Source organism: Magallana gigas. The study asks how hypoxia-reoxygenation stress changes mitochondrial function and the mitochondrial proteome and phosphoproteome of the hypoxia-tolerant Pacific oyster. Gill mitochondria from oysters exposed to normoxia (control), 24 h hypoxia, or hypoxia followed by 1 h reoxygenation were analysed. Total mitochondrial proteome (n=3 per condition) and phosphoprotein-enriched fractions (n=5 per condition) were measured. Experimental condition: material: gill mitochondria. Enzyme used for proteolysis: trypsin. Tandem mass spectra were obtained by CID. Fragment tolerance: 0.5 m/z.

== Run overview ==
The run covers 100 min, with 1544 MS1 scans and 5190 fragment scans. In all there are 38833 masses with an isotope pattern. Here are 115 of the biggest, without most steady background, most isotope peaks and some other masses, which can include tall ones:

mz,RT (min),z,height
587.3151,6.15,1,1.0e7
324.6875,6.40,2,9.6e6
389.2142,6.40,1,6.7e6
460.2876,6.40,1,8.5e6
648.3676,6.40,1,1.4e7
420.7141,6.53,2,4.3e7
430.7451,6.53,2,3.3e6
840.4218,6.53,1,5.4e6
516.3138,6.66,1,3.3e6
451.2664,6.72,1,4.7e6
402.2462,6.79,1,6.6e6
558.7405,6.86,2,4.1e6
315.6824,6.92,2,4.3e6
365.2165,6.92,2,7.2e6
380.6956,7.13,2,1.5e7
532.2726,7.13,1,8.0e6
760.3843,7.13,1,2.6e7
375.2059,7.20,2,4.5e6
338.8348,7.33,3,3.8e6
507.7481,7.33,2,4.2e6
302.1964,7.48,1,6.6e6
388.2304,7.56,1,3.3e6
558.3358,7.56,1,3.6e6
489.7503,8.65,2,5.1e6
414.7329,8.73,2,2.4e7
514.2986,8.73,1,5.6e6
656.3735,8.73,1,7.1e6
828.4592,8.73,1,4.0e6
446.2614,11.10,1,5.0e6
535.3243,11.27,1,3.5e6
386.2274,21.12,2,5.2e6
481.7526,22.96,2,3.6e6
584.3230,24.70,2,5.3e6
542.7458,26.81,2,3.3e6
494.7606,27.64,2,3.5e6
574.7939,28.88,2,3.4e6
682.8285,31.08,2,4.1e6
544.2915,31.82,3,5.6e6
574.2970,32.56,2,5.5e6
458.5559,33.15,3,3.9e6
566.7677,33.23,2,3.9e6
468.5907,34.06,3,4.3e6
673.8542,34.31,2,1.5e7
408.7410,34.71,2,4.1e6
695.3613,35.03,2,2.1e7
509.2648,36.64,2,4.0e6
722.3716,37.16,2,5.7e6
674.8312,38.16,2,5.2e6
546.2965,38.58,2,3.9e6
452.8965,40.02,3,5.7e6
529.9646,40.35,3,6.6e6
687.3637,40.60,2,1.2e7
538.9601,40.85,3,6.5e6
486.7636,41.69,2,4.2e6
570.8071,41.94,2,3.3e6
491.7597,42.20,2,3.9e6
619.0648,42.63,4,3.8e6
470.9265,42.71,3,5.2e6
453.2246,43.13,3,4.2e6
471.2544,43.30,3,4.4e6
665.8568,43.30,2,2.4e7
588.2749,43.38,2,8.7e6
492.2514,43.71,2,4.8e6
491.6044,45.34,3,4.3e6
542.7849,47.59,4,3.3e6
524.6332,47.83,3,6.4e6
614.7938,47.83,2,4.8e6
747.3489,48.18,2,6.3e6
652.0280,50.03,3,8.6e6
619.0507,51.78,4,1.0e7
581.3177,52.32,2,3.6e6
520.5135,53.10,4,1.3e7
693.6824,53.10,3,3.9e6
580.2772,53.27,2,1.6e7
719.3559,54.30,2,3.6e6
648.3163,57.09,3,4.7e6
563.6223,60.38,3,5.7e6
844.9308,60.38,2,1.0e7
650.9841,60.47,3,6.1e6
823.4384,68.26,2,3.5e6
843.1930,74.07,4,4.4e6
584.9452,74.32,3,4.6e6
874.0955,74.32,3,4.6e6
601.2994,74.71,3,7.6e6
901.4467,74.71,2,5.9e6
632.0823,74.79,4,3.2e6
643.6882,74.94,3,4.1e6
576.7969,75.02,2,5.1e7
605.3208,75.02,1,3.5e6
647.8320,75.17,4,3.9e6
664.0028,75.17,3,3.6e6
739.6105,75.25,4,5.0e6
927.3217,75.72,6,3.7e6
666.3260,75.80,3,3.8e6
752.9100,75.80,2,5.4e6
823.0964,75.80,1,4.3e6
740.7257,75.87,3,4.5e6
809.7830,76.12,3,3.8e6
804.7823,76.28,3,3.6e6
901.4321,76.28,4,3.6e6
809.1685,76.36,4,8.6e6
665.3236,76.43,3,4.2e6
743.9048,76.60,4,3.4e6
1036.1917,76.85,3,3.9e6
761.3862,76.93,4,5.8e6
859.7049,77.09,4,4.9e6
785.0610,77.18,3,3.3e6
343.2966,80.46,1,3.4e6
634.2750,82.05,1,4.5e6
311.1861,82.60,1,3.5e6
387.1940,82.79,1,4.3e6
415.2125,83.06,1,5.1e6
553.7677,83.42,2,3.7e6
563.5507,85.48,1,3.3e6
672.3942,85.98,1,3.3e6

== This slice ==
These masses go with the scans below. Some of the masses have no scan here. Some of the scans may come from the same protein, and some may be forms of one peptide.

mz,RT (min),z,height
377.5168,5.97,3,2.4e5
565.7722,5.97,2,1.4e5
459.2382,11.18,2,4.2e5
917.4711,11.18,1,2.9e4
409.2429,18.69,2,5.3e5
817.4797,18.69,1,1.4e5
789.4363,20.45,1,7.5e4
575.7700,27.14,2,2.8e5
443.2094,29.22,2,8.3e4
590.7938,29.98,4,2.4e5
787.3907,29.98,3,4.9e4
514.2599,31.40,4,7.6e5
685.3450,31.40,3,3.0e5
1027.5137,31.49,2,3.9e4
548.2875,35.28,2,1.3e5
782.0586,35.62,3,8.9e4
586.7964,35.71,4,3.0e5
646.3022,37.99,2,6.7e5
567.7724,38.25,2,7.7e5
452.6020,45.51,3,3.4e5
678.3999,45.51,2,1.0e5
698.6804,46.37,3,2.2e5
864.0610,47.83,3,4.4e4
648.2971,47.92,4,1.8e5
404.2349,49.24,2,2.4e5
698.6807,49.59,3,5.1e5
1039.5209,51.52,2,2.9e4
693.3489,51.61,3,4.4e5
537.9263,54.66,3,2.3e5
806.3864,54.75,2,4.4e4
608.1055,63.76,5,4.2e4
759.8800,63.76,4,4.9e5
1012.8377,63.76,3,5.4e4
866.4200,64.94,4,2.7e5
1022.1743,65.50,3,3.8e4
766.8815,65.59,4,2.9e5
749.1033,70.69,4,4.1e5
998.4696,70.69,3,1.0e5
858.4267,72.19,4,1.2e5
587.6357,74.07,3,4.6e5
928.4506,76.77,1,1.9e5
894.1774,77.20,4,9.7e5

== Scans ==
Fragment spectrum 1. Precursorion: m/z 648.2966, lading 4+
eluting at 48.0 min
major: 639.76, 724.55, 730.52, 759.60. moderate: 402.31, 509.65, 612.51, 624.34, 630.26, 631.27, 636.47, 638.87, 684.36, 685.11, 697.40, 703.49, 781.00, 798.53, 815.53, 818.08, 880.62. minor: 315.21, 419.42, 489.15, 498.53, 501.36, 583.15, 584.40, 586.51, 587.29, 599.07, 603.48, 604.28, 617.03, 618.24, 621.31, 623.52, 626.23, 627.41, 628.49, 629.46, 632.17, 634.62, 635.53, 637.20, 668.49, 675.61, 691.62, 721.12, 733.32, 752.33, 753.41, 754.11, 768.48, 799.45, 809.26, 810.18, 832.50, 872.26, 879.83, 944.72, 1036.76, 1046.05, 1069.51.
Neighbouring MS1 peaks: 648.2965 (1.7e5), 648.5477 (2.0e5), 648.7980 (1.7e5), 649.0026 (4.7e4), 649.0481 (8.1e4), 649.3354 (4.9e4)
Assigned peaks: y3 +PAK = 315.21; y4 +S = 402.31; y5 +V = 501.36; y8 +EDS = 832.50; y9++ +Y = 498.53; y11++ +PM = 612.51; b13++ = 684.36; b15++ +PM = 798.53; b16++ +Y = 879.83; b17++ +E = 944.72; b17+++ = 630.26; b18+++ +D = 668.49; b20+++ +SV = 730.52; b21+++ +S = 759.60; b12-H2O++ = 639.76; y7 or y13-H2O++ = 703.49; b23+++ or y8-NH3 = 815.53
Best match: DKDHLGIEGSDEAPMYEDSVSPAK
Estimated confidence: 90%
From: Talin-1 (A0A8W8NQ89, Magallana gigas)

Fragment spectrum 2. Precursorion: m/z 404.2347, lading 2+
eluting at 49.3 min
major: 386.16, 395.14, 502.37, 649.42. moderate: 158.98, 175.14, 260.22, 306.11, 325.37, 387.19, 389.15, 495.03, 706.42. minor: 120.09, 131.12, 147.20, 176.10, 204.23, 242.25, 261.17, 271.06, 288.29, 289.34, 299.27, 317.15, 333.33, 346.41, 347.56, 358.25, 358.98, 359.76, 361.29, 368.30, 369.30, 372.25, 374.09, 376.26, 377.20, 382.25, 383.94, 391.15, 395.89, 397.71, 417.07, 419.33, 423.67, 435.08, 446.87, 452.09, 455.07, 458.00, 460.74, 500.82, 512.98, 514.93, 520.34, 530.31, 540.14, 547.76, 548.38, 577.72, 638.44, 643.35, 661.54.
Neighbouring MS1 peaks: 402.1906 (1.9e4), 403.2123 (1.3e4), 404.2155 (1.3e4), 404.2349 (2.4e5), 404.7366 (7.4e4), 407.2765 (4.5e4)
Assigned peaks: y1 +K = 147.20; y2 +L = 260.22; y3 +E = 389.15; y4 +L = 502.37; y5 +F = 649.42; y5++ = 325.37; y6 +G = 706.42; b2 +TG = 158.98; b3 +F = 306.11; b4 +L = 419.33; b5 +E = 548.38; y2-H2O = 242.25; y3-NH3 = 372.25; b3-H2O = 288.29; b5-H2O = 530.31; b6-H2O = 643.35; a2 = 131.12; parent-H2O++ = 395.14; imm(F) = 120.09
Best match: TGFLELK
Estimated confidence: 99%
From: Talin-1 (A0A8W8NQ89, Magallana gigas)

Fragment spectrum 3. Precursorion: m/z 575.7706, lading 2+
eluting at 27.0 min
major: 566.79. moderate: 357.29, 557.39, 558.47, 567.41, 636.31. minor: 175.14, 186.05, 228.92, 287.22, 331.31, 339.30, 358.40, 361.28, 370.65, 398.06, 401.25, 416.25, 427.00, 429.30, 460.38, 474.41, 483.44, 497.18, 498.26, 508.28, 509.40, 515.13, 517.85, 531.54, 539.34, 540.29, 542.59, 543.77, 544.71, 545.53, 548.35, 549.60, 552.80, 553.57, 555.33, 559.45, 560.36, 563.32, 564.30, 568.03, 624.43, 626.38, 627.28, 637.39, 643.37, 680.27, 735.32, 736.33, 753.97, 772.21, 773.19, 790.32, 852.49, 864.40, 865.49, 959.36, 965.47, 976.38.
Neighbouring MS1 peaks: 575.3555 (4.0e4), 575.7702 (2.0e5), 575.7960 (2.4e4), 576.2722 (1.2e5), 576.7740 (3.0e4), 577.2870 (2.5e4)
Assigned peaks: y1 +R = 175.14; y2 +W = 361.28; y3 +M[+15.9949] = 508.28; y4 +Q = 636.31; y5 +V = 735.32; y6 +E = 864.40; y7 +T = 965.47; y7++ = 483.44; y8++ +N = 540.29; b3 +ANT = 287.22; b4 +E = 416.25; b5 +V = 515.13; b7 +QM[+15.9949] = 790.32; b8 +W = 976.38; y7-H2O++ = 474.41; b5-H2O = 497.18; b6-NH3 = 626.38; b8-NH3 = 959.36; parent-H2O++ = 566.79; y3 13C = 509.40; y4 13C = 637.39; y5 13C = 736.33; y6 13C = 865.49
Best match: ANTEVQM[+15.9949]WR
Estimated confidence: 99%
From: Paramyosin (CGI_10025110, K1R1B3, Magallana gigas)

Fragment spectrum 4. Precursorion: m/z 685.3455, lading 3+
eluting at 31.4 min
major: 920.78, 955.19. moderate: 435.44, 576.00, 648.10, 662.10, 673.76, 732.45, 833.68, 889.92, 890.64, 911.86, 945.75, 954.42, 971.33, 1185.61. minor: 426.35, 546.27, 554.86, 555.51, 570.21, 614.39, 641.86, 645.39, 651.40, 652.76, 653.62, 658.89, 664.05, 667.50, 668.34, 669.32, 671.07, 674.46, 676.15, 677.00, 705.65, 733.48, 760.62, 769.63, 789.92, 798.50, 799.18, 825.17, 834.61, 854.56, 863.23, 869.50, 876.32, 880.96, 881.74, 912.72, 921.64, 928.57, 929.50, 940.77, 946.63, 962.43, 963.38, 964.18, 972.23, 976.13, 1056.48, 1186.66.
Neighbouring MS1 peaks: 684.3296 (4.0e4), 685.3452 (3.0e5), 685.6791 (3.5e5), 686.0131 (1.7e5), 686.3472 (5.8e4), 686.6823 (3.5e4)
Assigned peaks: y5 = 645.39; y6 +S = 732.45; y7 +H = 869.50; y7++ = 435.44; y11++ = 664.05; y13++ +LR = 798.50; y14++ +E = 863.23; y14+++ = 576.00; y15++ +D = 920.78; y15+++ = 614.39; y16++ +T = 971.33; y16+++ = 648.10; b8 = 928.57; b9 +Q = 1056.48; b10 +E = 1185.61; b11++ +H = 662.10; b12++ +S = 705.65; b13++ +Q = 769.63; b14++ +Q = 833.68; b15++ +I = 889.92; b16++ +E = 954.42; y9-H2O++ = 554.86; b16-H2O++ = 945.75; y6 13C = 733.48; b8 13C = 929.50; b10 13C = 1186.66
Best match: LTDELRAEQEHSQQIEK
Estimated confidence: 99%
From: Paramyosin (CGI_10025110, K1R1B3, Magallana gigas)

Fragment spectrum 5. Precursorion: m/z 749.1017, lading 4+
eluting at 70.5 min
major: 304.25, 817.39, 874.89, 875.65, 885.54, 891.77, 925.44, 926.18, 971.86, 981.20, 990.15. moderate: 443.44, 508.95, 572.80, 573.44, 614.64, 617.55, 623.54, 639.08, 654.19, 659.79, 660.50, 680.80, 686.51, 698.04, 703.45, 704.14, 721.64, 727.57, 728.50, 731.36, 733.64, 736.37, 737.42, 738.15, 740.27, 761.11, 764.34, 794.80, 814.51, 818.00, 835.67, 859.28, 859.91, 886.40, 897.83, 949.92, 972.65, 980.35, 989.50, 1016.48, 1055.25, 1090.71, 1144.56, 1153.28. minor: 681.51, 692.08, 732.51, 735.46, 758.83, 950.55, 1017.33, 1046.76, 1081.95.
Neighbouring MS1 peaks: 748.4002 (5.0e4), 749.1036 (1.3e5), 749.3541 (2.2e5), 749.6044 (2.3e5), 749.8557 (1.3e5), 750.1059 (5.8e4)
Assigned peaks: y2 +ER = 304.25; y11++ = 639.08; y13++ +DE = 761.11; y14++ +L = 817.39; y15++ +D = 874.89; y16+++ +T = 617.55; y17++ +Q = 989.50; y18++ +M = 1055.25; y19++ +A = 1090.71; y19+++ = 727.57; b6 = 686.51; b7 +Q = 814.51; b8 +A = 885.54; b8++ = 443.44; b9 +M = 1016.48; b9++ = 508.95; b10 +Q = 1144.56; b10++ = 572.80; b11++ +T = 623.54; b13++ +DL = 737.42; b20++ = 1153.28; b22+++ +KA = 835.67; b24+++ +AD = 897.83; b13-H2O++ = 728.50; b23+++ or b15++ = 859.28; b8 13C = 886.40; b9 13C = 1017.33
Best match: KLESDIQAMQTDLDEMNNEVKAADER
Estimated confidence: 99%
From: Paramyosin (CGI_10025110, K1R1B3, Magallana gigas)

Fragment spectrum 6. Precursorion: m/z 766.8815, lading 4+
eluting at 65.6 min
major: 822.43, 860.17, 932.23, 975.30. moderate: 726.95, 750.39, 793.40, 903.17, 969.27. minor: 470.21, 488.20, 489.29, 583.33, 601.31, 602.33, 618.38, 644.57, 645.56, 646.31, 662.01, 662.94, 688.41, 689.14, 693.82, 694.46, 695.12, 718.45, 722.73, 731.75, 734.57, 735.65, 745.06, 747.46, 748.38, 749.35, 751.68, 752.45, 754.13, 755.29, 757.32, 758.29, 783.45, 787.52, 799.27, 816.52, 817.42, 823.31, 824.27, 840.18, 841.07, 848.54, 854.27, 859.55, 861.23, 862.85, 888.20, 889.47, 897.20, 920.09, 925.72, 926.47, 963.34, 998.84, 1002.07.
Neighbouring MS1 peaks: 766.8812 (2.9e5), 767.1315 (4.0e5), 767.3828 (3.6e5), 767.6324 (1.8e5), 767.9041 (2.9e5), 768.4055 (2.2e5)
Assigned peaks: y13++ = 718.45; y15++ +NE = 840.18; y20+++ = 750.39; y21+++ +E = 793.40; y22+++ +S = 822.43; y23+++ +L = 860.17; y24+++ +E = 903.17; y25+++ +S = 932.23; y26+++ +E = 975.30; b6 = 601.31; b7 +S = 688.41; b6 13C = 602.33
Best match: AAESELSEANERVNELSAQVSSFQGQKR
Estimated confidence: 99%
From: Paramyosin (CGI_10025110, K1R1B3, Magallana gigas)

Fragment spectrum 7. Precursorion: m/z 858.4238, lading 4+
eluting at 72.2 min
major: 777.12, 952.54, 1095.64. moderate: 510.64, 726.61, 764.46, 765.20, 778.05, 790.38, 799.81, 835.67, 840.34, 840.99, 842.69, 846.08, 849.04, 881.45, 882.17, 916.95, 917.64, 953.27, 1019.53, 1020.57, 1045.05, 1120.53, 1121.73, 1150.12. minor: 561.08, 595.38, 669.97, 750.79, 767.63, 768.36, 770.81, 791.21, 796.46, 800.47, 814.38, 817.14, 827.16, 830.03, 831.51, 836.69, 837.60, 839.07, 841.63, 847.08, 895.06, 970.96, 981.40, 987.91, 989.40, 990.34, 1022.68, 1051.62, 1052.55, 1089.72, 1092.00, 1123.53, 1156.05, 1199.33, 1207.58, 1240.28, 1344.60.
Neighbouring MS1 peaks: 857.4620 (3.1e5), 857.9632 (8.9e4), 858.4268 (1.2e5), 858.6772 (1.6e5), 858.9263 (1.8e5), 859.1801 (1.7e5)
Assigned peaks: y17++ = 881.45; y18++ +A = 916.95; y19++ +A = 952.54; y20++ +A = 987.91; y21++ +N = 1045.05; b15++ = 764.46; b17++ +AA = 835.67; b10-H2O = 1095.64
Best match: EFIQPASQLVSAANAAAPTVGDQAASMNMNQAVK
Estimated confidence: 60%
From: Talin-1 (A0A8W8NQ89, Magallana gigas), if the peptide is right

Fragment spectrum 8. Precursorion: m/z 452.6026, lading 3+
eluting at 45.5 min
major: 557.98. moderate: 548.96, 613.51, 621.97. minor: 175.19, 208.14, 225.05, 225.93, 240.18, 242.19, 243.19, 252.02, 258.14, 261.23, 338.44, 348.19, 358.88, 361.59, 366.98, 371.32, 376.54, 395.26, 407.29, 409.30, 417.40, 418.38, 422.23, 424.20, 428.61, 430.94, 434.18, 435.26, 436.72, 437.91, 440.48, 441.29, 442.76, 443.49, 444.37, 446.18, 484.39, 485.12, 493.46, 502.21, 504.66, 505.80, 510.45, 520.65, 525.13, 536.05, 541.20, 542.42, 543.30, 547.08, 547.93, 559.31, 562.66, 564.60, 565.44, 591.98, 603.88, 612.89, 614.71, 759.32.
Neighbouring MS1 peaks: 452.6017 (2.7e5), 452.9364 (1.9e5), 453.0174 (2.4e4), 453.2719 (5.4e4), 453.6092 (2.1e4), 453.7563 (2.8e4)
Assigned peaks: y4 = 502.21; y7++ +IEK = 436.72; y8++ +L = 493.46; y9++ +E = 557.98; y10++ +Q = 621.97; b2 +LQ = 242.19; y10-H2O++ = 612.89; b2-NH3 = 225.05
Best match: LQELIEKLQNK
Estimated confidence: 99%
From: Paramyosin (CGI_10025110, K1R1B3, Magallana gigas)

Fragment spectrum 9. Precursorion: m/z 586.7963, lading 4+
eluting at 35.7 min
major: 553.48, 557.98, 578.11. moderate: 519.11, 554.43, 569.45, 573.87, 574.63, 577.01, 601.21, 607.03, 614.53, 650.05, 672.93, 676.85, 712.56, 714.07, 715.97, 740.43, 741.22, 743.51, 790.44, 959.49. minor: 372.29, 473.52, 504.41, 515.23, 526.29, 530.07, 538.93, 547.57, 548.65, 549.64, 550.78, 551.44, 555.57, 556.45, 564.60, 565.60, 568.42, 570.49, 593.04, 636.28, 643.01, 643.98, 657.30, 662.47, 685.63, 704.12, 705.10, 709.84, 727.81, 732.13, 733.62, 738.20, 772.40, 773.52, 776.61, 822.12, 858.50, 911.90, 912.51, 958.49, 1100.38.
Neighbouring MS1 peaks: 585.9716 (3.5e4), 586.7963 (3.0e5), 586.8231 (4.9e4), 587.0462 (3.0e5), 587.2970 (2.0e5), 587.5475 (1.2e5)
Assigned peaks: y5 = 504.41; y8 +GND = 790.44; y11++ +PNL = 557.98; y12++ +L = 614.53; y13++ +A = 650.05; y14++ +A = 685.63; y15++ +G = 714.07; y16+++ +K = 519.11; y19+++ +QMD = 643.98; y20+++ +S = 672.93; y21+++ +E = 715.97; b5-H2O = 526.29; b6-H2O = 657.30; b9-NH3 = 958.49; b12-H2O++ = 607.03; b14-H2O++ = 712.56; y18+++ or y6-H2O = 601.21; y8-H2O or b7-H2O = 772.40
Best match: QAESQMDKGAALPNLGNDAASKK
Estimated confidence: 99%
From: Talin-1 (A0A8W8NQ89, Magallana gigas)

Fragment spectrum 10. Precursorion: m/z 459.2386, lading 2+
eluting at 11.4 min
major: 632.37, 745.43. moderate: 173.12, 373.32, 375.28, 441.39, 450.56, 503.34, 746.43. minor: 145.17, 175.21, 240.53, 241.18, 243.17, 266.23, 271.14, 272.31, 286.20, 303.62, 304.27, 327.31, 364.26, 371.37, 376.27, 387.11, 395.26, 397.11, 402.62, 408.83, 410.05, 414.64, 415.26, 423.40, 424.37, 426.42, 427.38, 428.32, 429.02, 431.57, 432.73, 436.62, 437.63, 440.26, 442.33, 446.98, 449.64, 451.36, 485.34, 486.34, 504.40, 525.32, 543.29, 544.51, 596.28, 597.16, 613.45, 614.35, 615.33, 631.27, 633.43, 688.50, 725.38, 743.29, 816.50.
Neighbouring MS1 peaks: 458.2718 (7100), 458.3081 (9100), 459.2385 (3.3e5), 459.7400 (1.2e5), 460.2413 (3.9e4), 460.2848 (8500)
Assigned peaks: y1 +R = 175.21; y2 +E = 304.27; y3 +A = 375.28; y4 +Q = 503.34; y5 +E = 632.37; y6 +L = 745.43; y6++ = 373.32; y7++ +A = 408.83; b2 +TA = 173.12; b3 +L = 286.20; b4 +E = 415.26; b5 +Q = 543.29; b7 +AE = 743.29; y4-H2O = 485.34; b6-H2O = 596.28; b7-H2O = 725.38; a2 = 145.17; parent-H2O++ = 450.56; y3 13C = 376.27; y4 13C = 504.40; y5 13C = 633.43; y6 13C = 746.43
Best match: TALEQAER
Estimated confidence: 99%
From: Paramyosin (CGI_10025110, K1R1B3, Magallana gigas)

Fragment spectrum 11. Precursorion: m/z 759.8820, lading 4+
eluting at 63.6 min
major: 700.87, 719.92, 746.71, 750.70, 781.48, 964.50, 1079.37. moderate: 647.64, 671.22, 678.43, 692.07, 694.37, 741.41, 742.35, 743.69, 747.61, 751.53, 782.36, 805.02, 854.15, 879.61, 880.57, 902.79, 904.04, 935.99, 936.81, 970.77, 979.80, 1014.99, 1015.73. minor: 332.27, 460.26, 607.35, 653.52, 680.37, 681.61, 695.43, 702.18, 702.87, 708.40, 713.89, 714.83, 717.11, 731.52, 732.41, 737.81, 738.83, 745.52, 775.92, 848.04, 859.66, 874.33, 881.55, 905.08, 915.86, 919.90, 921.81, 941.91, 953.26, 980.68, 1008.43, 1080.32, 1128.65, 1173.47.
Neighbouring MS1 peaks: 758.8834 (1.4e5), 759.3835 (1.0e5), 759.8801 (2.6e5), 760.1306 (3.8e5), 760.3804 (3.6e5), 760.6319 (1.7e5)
Assigned peaks: y3 +GQK = 332.27; y4 +Q = 460.26; y5 +F = 607.35; y6 +S = 694.37; y7 +S = 781.48; y9 +QV = 1008.43; y20+++ = 741.41; b13++ = 708.40; b16++ +VNE = 879.61; b17++ +L = 935.99; b18++ +S = 979.80; b18+++ = 653.52; b19++ +A = 1014.99; b20+++ +Q = 719.92; b21++ +V = 1128.65; b25+++ = 902.79; b26+++ +G = 921.81; b20++ or y10 = 1079.37; y6 13C = 695.43; y7 13C = 782.36
Best match: KAAESELSEANERVNELSAQVSSFQGQK
Estimated confidence: 99%
From: Paramyosin (CGI_10025110, K1R1B3, Magallana gigas)

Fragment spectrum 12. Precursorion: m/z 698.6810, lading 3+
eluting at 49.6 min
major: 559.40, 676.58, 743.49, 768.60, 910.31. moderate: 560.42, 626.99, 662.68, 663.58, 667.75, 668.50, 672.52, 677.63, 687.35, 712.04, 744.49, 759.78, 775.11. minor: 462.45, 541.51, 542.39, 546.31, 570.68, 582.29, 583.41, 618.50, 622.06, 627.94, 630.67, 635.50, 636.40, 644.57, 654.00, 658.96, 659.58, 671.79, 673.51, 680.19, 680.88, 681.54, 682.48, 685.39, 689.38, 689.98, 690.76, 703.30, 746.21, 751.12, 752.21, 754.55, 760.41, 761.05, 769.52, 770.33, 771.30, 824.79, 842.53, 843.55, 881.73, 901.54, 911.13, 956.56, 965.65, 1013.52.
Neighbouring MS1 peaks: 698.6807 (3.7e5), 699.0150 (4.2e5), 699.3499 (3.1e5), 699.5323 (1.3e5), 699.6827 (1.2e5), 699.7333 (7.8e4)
Assigned peaks: y4 = 462.45; y5 +P = 559.40; y6 +L = 672.52; y7 +A = 743.49; y8 +V = 842.53; y9 +N = 956.56; y10 +G = 1013.52; y13++ +PDV = 662.68; y15++ +SH = 775.11; y16++ +V = 824.79; y17++ +N = 881.73; y18++ +G = 910.31; b5 = 546.31; b7 +SH = 770.33; b10++ +PDV = 541.51; b12++ +GN = 626.99; b13++ +V = 676.58; b14++ +A = 712.04; b15++ +L = 768.60; y5 13C = 560.42; y6 13C = 673.51; y7 13C = 744.49; b7 13C = 771.30; y8 13C = 843.55
Best match: M[+15.9949]QGNVSHPDVGNVALPGVMR
Estimated confidence: 99%
From: Talin-1 (A0A8W8NQ89, Magallana gigas)

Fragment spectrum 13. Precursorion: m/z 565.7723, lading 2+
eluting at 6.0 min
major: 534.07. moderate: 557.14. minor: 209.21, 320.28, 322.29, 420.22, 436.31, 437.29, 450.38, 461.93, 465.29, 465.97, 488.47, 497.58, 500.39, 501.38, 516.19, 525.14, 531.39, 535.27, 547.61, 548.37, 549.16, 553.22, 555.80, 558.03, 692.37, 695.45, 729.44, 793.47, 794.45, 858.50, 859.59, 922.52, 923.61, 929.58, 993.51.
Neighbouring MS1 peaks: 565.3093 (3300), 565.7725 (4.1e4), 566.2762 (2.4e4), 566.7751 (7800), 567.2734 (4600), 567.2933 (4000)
Assigned peaks: y3 +NM[+15.9949]R = 436.31; y6 +TQK = 793.47; y7 +E = 922.52; y8 +A = 993.51; y8++ = 497.58; b2 +HA = 209.21; b6 = 695.45; b3-H2O = 320.28; parent-H2O++ = 557.14; y6 13C = 794.45; y7 13C = 923.61
Best match: HAETQKNM[+15.9949]R
Estimated confidence: 99%
From: Paramyosin (CGI_10025110, K1R1B3, Magallana gigas)

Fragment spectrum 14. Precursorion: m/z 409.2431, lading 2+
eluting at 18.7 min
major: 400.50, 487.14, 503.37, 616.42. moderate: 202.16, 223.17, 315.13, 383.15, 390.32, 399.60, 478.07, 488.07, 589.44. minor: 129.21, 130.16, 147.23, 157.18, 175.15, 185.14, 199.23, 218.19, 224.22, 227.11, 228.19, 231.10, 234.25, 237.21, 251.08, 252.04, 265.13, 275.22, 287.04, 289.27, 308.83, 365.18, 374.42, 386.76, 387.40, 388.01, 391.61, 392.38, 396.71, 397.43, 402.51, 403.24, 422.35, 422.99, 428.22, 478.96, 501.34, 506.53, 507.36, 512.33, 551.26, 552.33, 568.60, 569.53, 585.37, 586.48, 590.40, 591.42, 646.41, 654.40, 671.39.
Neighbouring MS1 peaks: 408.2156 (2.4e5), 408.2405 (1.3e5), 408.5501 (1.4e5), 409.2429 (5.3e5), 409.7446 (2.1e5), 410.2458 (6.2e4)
Assigned peaks: y1 +K = 147.23; y2 +A = 218.19; y3 +A = 289.27; y4 +T = 390.32; y5 +I = 503.37; y6 +L = 616.42; b2 +SN = 202.16; b3 +L = 315.13; b4 +I = 428.22; b7 +TAA = 671.39; b2-NH3 = 185.14; b5-NH3 = 512.33; b7-NH3 = 654.40; a5 = 501.34; parent-H2O++ = 400.50
Best match: SNLITAAK
Estimated confidence: 95%
From: Talin-1 (A0A8W8NQ89, Magallana gigas)

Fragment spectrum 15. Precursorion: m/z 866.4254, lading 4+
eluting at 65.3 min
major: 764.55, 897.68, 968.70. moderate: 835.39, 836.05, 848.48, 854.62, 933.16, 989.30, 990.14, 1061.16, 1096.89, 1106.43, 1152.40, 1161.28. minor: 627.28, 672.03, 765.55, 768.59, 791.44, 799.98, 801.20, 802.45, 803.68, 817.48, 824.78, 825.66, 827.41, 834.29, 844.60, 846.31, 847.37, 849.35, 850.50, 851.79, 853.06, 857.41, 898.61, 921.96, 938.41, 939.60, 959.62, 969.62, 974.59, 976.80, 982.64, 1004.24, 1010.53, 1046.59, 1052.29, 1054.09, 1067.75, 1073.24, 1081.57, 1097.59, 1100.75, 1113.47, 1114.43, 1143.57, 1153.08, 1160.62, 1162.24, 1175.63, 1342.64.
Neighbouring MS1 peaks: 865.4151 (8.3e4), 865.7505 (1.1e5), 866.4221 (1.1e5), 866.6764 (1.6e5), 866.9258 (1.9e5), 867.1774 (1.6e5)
Assigned peaks: y17++ = 897.68; y18++ +A = 933.16; y19++ +A = 968.70; y20++ +A = 1004.24; y21++ +N = 1061.16; y22++ +A = 1096.89; y24++ +SA = 1175.63; b10 = 1113.47; b13 +SAA = 1342.64; b13++ = 672.03; b15++ +NA = 764.55; b16++ +A = 799.98; b17++ +A = 835.39; y7-H2O = 802.45; b24-H2O++ = 1160.62; b10 13C = 1114.43
Best match: EFIQPASQLVSAANAAAPTVGDQAASM[+15.9949]NM[+15.9949]NQAVK
Estimated confidence: 90%
From: Talin-1 (A0A8W8NQ89, Magallana gigas)

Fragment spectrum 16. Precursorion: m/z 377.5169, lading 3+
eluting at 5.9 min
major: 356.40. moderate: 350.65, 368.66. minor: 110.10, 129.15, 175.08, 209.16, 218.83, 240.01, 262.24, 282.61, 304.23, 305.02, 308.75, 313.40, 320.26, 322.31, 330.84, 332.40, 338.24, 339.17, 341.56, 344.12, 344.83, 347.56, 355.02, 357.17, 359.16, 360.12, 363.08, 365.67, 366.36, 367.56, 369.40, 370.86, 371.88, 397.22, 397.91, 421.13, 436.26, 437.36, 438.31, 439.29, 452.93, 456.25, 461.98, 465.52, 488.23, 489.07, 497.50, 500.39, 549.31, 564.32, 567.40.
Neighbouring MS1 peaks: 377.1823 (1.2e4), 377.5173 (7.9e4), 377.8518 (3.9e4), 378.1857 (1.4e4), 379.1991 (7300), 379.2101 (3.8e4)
Same neutral mass as scan 13, in a different charge state and at about the same time. The peaks in common include scan 13's b2, y3 and y8++.
Assigned peaks: y3 +NM[+15.9949]R = 436.26; y4 +K = 564.32; y6++ +TQ = 397.22; y7++ +E = 461.98; y8++ +A = 497.50; b2 +HA = 209.16; b3 +E = 338.24; b5 +TQ = 567.40; parent-H2O+++ = 371.88; y3 13C = 437.36
Best match: HAETQKNM[+15.9949]R
Estimated confidence: 99%
From: Paramyosin (CGI_10025110, K1R1B3, Magallana gigas)

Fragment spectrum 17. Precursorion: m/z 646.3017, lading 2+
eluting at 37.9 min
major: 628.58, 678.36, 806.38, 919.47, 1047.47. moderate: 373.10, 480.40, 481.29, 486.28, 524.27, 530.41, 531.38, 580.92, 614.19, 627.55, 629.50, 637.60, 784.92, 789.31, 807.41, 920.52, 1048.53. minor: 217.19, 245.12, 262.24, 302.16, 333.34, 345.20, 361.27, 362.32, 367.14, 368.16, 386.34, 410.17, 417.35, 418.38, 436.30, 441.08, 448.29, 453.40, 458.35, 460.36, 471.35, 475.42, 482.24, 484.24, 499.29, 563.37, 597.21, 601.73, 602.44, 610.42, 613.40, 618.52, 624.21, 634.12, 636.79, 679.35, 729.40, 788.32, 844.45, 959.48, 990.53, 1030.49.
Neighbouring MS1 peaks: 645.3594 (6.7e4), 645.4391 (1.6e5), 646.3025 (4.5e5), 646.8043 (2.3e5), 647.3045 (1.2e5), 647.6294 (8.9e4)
Assigned peaks: y2 +SR = 262.24; y3 +A = 333.34; y4 +D = 448.29; y5 +D = 563.37; y6 +D = 678.36; y7 +Q = 806.38; y8 +L = 919.47; y8++ = 460.36; y9 +A = 990.53; y10 +G = 1047.47; y10++ = 524.27; y11++ +L = 580.92; b2 +ML = 245.12; b3 +G = 302.16; b4 +A = 373.10; b5 +L = 486.28; b7 +QD = 729.40; b8 +D = 844.45; b9 +D = 959.48; y7-H2O = 788.32; y7-NH3 = 789.31; a2 = 217.19; a4 = 345.20; a5 = 458.35; parent-H2O++ = 637.60; y6 13C = 679.35; y7 13C = 807.41; y8 13C = 920.52; y10 13C = 1048.53
Best match: MLGALQDDDASR
Estimated confidence: 99%
From: Talin-1 (A0A8W8NQ89, Magallana gigas)

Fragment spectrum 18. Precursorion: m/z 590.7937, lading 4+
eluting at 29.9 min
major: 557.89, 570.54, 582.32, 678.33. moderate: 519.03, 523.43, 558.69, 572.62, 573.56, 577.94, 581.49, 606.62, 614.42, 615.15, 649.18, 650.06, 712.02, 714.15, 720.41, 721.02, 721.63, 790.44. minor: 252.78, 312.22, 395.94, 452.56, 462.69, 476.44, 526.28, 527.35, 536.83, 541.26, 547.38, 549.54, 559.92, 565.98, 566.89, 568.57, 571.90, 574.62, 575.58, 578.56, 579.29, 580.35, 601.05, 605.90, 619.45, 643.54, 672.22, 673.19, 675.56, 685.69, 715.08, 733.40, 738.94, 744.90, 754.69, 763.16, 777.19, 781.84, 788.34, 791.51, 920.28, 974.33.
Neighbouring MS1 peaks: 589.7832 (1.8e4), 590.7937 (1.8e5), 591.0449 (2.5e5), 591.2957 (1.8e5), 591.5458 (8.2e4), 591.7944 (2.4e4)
Relative to scan 9, this peptide measures about 15.99 Da heavier. Shared peaks include scan 9's y8, y11++, y12++, y13++, y14++ and y15++. Shifted by that mass, divided by the ion's charge: scan 9's y19+++ to 649.18, y20+++ to 678.33.
Assigned peaks: y5++ = 252.78; y6 +D = 619.45; y7 +N = 733.40; y8 +G = 790.44; y8++ = 395.94; y11++ +PNL = 557.89; y12++ +L = 614.42; y13++ +A = 650.06; y14++ +A = 685.69; y15++ +G = 714.15; y18+++ +M[+15.9949]DK = 606.62; y19+++ +Q = 649.18; y20+++ +S = 678.33; b5-H2O = 526.28; b6-H2O = 673.19; b7-H2O = 788.34; b9-NH3 = 974.33; b14-H2O++ = 720.41; b22+++ or y22-H2O+++ = 738.94; y8 13C = 791.51
Best match: QAESQM[+15.9949]DKGAALPNLGNDAASKK
Estimated confidence: 99%
From: Talin-1 (A0A8W8NQ89, Magallana gigas)

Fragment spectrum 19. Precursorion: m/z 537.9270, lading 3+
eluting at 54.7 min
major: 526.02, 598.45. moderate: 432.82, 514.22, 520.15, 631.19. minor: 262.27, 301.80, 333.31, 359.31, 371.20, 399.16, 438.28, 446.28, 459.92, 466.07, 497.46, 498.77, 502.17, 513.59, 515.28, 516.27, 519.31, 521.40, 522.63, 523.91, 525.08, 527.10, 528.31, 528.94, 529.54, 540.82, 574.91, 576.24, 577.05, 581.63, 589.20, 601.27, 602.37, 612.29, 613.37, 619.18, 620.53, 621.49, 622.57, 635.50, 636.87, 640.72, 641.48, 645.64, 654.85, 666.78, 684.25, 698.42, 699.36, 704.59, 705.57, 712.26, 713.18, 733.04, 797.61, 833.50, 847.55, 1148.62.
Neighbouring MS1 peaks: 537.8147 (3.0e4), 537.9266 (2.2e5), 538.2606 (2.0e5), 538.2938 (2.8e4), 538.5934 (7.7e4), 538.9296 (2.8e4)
Assigned peaks: y2 +SR = 262.27; y3 +A = 333.31; y4 +L = 446.28; y5 +R = 602.37; y7++ +FD = 432.82; y8++ +E = 497.46; y9++ +S = 540.82; y10++ +D = 598.45; y12++ +SL = 698.42; y12+++ = 466.07; b5-H2O = 514.22; b10-H2O = 1148.62; b10-H2O++ = 574.91; b12-H2O++ = 666.78; b5-H2O 13C = 515.28
Best match: ESSLDSEFDRLASR
Estimated confidence: 99%
From: P-type Cu(+) transporter (CGI_10013657, K1PPD4, Magallana gigas)

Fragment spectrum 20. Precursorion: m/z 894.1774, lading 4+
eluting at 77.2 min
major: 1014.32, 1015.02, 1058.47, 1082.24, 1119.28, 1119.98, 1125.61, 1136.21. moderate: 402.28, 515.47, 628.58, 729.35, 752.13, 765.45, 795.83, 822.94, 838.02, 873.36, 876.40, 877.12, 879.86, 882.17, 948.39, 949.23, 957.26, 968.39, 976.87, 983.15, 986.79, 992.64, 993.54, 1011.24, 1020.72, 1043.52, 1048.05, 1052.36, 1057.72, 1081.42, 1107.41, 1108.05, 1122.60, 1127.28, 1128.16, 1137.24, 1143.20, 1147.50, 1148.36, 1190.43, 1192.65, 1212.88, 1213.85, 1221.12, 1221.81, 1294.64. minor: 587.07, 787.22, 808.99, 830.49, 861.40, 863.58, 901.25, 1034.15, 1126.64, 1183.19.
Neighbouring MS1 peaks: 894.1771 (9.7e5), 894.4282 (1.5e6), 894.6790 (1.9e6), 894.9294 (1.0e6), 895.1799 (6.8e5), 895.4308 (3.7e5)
Assigned peaks: y4 = 402.28; y5 +L = 515.47; y7 +TL = 729.35; y16++ = 957.26; y17++ +A = 992.64; y19++ +ET = 1107.41; y20++ +G = 1136.21; y21++ +I = 1192.65; y22++ +G = 1221.12; b9 = 901.25; b12 +MTG = 1190.43; b16++ = 795.83; b22++ = 1147.50; b23++ +M = 1212.88; b24++ +Y = 1294.64; b10-H2O = 1014.32; b18-H2O++ = 879.86; a9 = 873.36
Best match: TVGEASQEVMTGIGETADDMDRMYQETLLALAK
Estimated confidence: 90%
From: Talin-1 (A0A8W8NQ89, Magallana gigas)

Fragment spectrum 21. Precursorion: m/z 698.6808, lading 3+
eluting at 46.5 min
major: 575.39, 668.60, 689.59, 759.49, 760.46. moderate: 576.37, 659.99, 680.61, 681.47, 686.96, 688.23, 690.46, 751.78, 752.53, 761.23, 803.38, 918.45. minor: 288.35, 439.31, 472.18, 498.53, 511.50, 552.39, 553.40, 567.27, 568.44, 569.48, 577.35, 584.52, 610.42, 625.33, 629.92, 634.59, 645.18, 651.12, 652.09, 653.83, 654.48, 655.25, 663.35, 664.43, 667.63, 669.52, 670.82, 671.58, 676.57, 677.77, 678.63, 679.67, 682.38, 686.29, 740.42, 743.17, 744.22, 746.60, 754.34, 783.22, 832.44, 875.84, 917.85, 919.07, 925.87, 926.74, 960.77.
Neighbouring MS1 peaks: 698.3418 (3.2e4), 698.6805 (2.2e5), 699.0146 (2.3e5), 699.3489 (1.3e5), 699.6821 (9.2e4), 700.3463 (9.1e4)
Assigned peaks: y5 = 575.39; y6 +L = 688.23; y7 +A = 759.49; y13++ = 670.82; y15++ +SH = 783.22; y16++ +V = 832.44; y18++ +GN = 918.45; y19+++ +Q = 655.25; b7 = 754.34; b13++ = 668.60; b15++ +AL = 760.46; y5 13C = 576.37
Best match: MQGNVSHPDVGNVALPGVM[+15.9949]R
Estimated confidence: 90%
From: Talin-1 (A0A8W8NQ89, Magallana gigas)

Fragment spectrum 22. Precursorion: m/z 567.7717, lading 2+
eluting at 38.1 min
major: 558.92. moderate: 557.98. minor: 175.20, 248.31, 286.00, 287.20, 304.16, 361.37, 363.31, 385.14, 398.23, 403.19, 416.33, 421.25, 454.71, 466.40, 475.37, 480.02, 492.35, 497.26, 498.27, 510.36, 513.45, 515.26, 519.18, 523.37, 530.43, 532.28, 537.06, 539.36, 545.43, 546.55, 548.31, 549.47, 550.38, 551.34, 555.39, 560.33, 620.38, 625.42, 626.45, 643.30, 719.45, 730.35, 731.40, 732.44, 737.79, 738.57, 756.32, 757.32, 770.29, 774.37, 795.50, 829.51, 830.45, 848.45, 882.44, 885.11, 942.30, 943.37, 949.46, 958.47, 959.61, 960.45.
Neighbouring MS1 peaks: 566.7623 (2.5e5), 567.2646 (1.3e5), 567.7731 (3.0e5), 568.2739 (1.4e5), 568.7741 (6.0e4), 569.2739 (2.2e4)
Against scan 3, this peptide measures about 16.00 Da lighter. The peaks in common include that scan's b5, y1 and y2. Moved by the same mass: that scan's b7 to 774.37, b8 to 960.45, y3 to 492.35, y4 to 620.38, y5 to 719.45.
Assigned peaks: y1 +R = 175.20; y2 +W = 361.37; y3 +M = 492.35; y4 +Q = 620.38; y5 +V = 719.45; y6 +E = 848.45; y7 +T = 949.46; b5 = 515.26; b6 +Q = 643.30; b7 +M = 774.37; b8 +W = 960.45; b4-H2O = 398.23; b5-H2O = 497.26; b7-H2O = 756.32; b8-NH3 = 943.37; parent-H2O++ = 558.92
Best match: ANTEVQMWR
Estimated confidence: 99%
From: Paramyosin (CGI_10025110, K1R1B3, Magallana gigas)

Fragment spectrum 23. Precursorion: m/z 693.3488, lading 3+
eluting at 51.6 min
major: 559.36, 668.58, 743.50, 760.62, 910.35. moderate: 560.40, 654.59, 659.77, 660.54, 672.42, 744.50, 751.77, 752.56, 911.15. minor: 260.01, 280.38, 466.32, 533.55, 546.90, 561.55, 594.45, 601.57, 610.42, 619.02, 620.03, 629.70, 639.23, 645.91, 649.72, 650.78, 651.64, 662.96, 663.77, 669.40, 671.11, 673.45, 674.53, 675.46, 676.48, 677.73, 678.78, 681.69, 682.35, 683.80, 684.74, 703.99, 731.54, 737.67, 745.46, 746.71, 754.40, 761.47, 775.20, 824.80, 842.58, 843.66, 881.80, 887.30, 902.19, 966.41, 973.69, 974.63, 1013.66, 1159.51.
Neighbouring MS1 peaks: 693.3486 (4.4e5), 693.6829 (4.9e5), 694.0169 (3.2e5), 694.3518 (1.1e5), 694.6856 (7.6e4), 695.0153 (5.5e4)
Against scan 21, this peptide measures about 16.00 Da lighter. Shared peaks include scan 21's b7, b13++ and b15++. Moved by the same mass, divided by the ion's charge: that scan's y5 to 559.36, y6 to 672.42, y7 to 743.50, y13++ to 662.96, y15++ to 775.20.
Assigned peaks: y5 = 559.36; y5++ = 280.38; y6 +L = 672.42; y7 +A = 743.50; y8 +V = 842.58; y10 +GN = 1013.66; y13++ +PDV = 662.96; y14++ +H = 731.54; y15++ +S = 775.20; y17++ +NV = 881.80; y18++ +G = 910.35; b2 +MQ = 260.01; b7 = 754.40; b9 +PD = 966.41; b10++ +V = 533.55; b12++ +GN = 619.02; b13++ +V = 668.58; b14++ +A = 703.99; b15++ +L = 760.62; b15-H2O++ or b15-NH3++ = 751.77; y5 13C = 560.40; y6 13C = 673.45; y7 13C = 744.50; y8 13C = 843.66
Best match: MQGNVSHPDVGNVALPGVMR
Estimated confidence: 99%
From: Talin-1 (A0A8W8NQ89, Magallana gigas)

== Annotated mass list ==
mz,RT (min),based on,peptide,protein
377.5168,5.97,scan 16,HAETQKNM[+15.9949]R,Paramyosin (K1R1B3)
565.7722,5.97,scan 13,HAETQKNM[+15.9949]R,Paramyosin (K1R1B3)
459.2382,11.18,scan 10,TALEQAER,Paramyosin (K1R1B3)
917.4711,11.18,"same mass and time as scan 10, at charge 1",TALEQAER,Paramyosin (K1R1B3)
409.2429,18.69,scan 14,SNLITAAK,Talin-1 (A0A8W8NQ89)
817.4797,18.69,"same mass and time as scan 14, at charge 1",SNLITAAK,Talin-1 (A0A8W8NQ89)
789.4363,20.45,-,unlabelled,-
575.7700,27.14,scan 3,ANTEVQM[+15.9949]WR,Paramyosin (K1R1B3)
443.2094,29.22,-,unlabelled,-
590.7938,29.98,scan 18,QAESQM[+15.9949]DKGAALPNLGNDAASKK,Talin-1 (A0A8W8NQ89)
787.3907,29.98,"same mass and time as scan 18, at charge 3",QAESQM[+15.9949]DKGAALPNLGNDAASKK,Talin-1 (A0A8W8NQ89)
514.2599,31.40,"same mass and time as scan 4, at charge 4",LTDELRAEQEHSQQIEK,Paramyosin (K1R1B3)
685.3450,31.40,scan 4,LTDELRAEQEHSQQIEK,Paramyosin (K1R1B3)
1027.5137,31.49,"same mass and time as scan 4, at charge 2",LTDELRAEQEHSQQIEK,Paramyosin (K1R1B3)
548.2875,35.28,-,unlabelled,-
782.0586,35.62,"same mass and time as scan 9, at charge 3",QAESQMDKGAALPNLGNDAASKK,Talin-1 (A0A8W8NQ89)
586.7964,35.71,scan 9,QAESQMDKGAALPNLGNDAASKK,Talin-1 (A0A8W8NQ89)
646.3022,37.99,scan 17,MLGALQDDDASR,Talin-1 (A0A8W8NQ89)
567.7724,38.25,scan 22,ANTEVQMWR,Paramyosin (K1R1B3)
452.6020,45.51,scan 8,LQELIEKLQNK,Paramyosin (K1R1B3)
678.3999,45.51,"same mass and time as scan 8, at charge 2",LQELIEKLQNK,Paramyosin (K1R1B3)
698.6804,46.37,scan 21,MQGNVSHPDVGNVALPGVM[+15.9949]R,Talin-1 (A0A8W8NQ89)
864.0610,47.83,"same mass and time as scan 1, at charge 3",DKDHLGIEGSDEAPMYEDSVSPAK,Talin-1 (A0A8W8NQ89)
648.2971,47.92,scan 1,DKDHLGIEGSDEAPMYEDSVSPAK,Talin-1 (A0A8W8NQ89)
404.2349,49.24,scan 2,TGFLELK,Talin-1 (A0A8W8NQ89)
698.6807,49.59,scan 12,M[+15.9949]QGNVSHPDVGNVALPGVMR,Talin-1 (A0A8W8NQ89)
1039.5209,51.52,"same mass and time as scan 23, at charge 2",MQGNVSHPDVGNVALPGVMR,Talin-1 (A0A8W8NQ89)
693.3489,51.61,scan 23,MQGNVSHPDVGNVALPGVMR,Talin-1 (A0A8W8NQ89)
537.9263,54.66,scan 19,ESSLDSEFDRLASR,P-type Cu(+) transporter (K1PPD4)
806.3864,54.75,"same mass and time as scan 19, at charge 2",ESSLDSEFDRLASR,P-type Cu(+) transporter (K1PPD4)
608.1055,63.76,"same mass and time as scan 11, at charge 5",KAAESELSEANERVNELSAQVSSFQGQK,Paramyosin (K1R1B3)
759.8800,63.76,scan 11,KAAESELSEANERVNELSAQVSSFQGQK,Paramyosin (K1R1B3)
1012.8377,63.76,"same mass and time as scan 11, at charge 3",KAAESELSEANERVNELSAQVSSFQGQK,Paramyosin (K1R1B3)
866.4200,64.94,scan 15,EFIQPASQLVSAANAAAPTVGDQAASM[+15.9949]NM[+15.9949]NQAVK,Talin-1 (A0A8W8NQ89)
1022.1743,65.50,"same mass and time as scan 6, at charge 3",AAESELSEANERVNELSAQVSSFQGQKR,Paramyosin (K1R1B3)
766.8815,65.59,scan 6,AAESELSEANERVNELSAQVSSFQGQKR,Paramyosin (K1R1B3)
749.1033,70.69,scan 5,KLESDIQAMQTDLDEMNNEVKAADER,Paramyosin (K1R1B3)
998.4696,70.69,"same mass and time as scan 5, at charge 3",KLESDIQAMQTDLDEMNNEVKAADER,Paramyosin (K1R1B3)
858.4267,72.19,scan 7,EFIQPASQLVSAANAAAPTVGDQAASMNMNQAVK (uncertain),"Talin-1 (A0A8W8NQ89), if the peptide is right"
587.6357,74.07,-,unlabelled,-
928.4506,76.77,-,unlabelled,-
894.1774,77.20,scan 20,TVGEASQEVMTGIGETADDMDRMYQETLLALAK,Talin-1 (A0A8W8NQ89)

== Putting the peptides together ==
- Scans 1, 2, 9, 12, 14, 15, 17, 18, 20, 21 and 23: 8 peptides of Talin-1 (A0A8W8NQ89, Magallana gigas). These scans cover residues 235-241, 384-407, 414-433, 496-518, 579-590, 620-660 and 978-1011 of its 2537 residues. Scan 7 may belong here too.
- Scans 3, 4, 5, 6, 8, 10, 11, 13, 16 and 22: 8 peptides of Paramyosin (CGI_10025110, K1R1B3, Magallana gigas). These scans cover residues 381-389, 429-436, 439-493, 504-520, 572-580 and 603-613 of its 712 residues.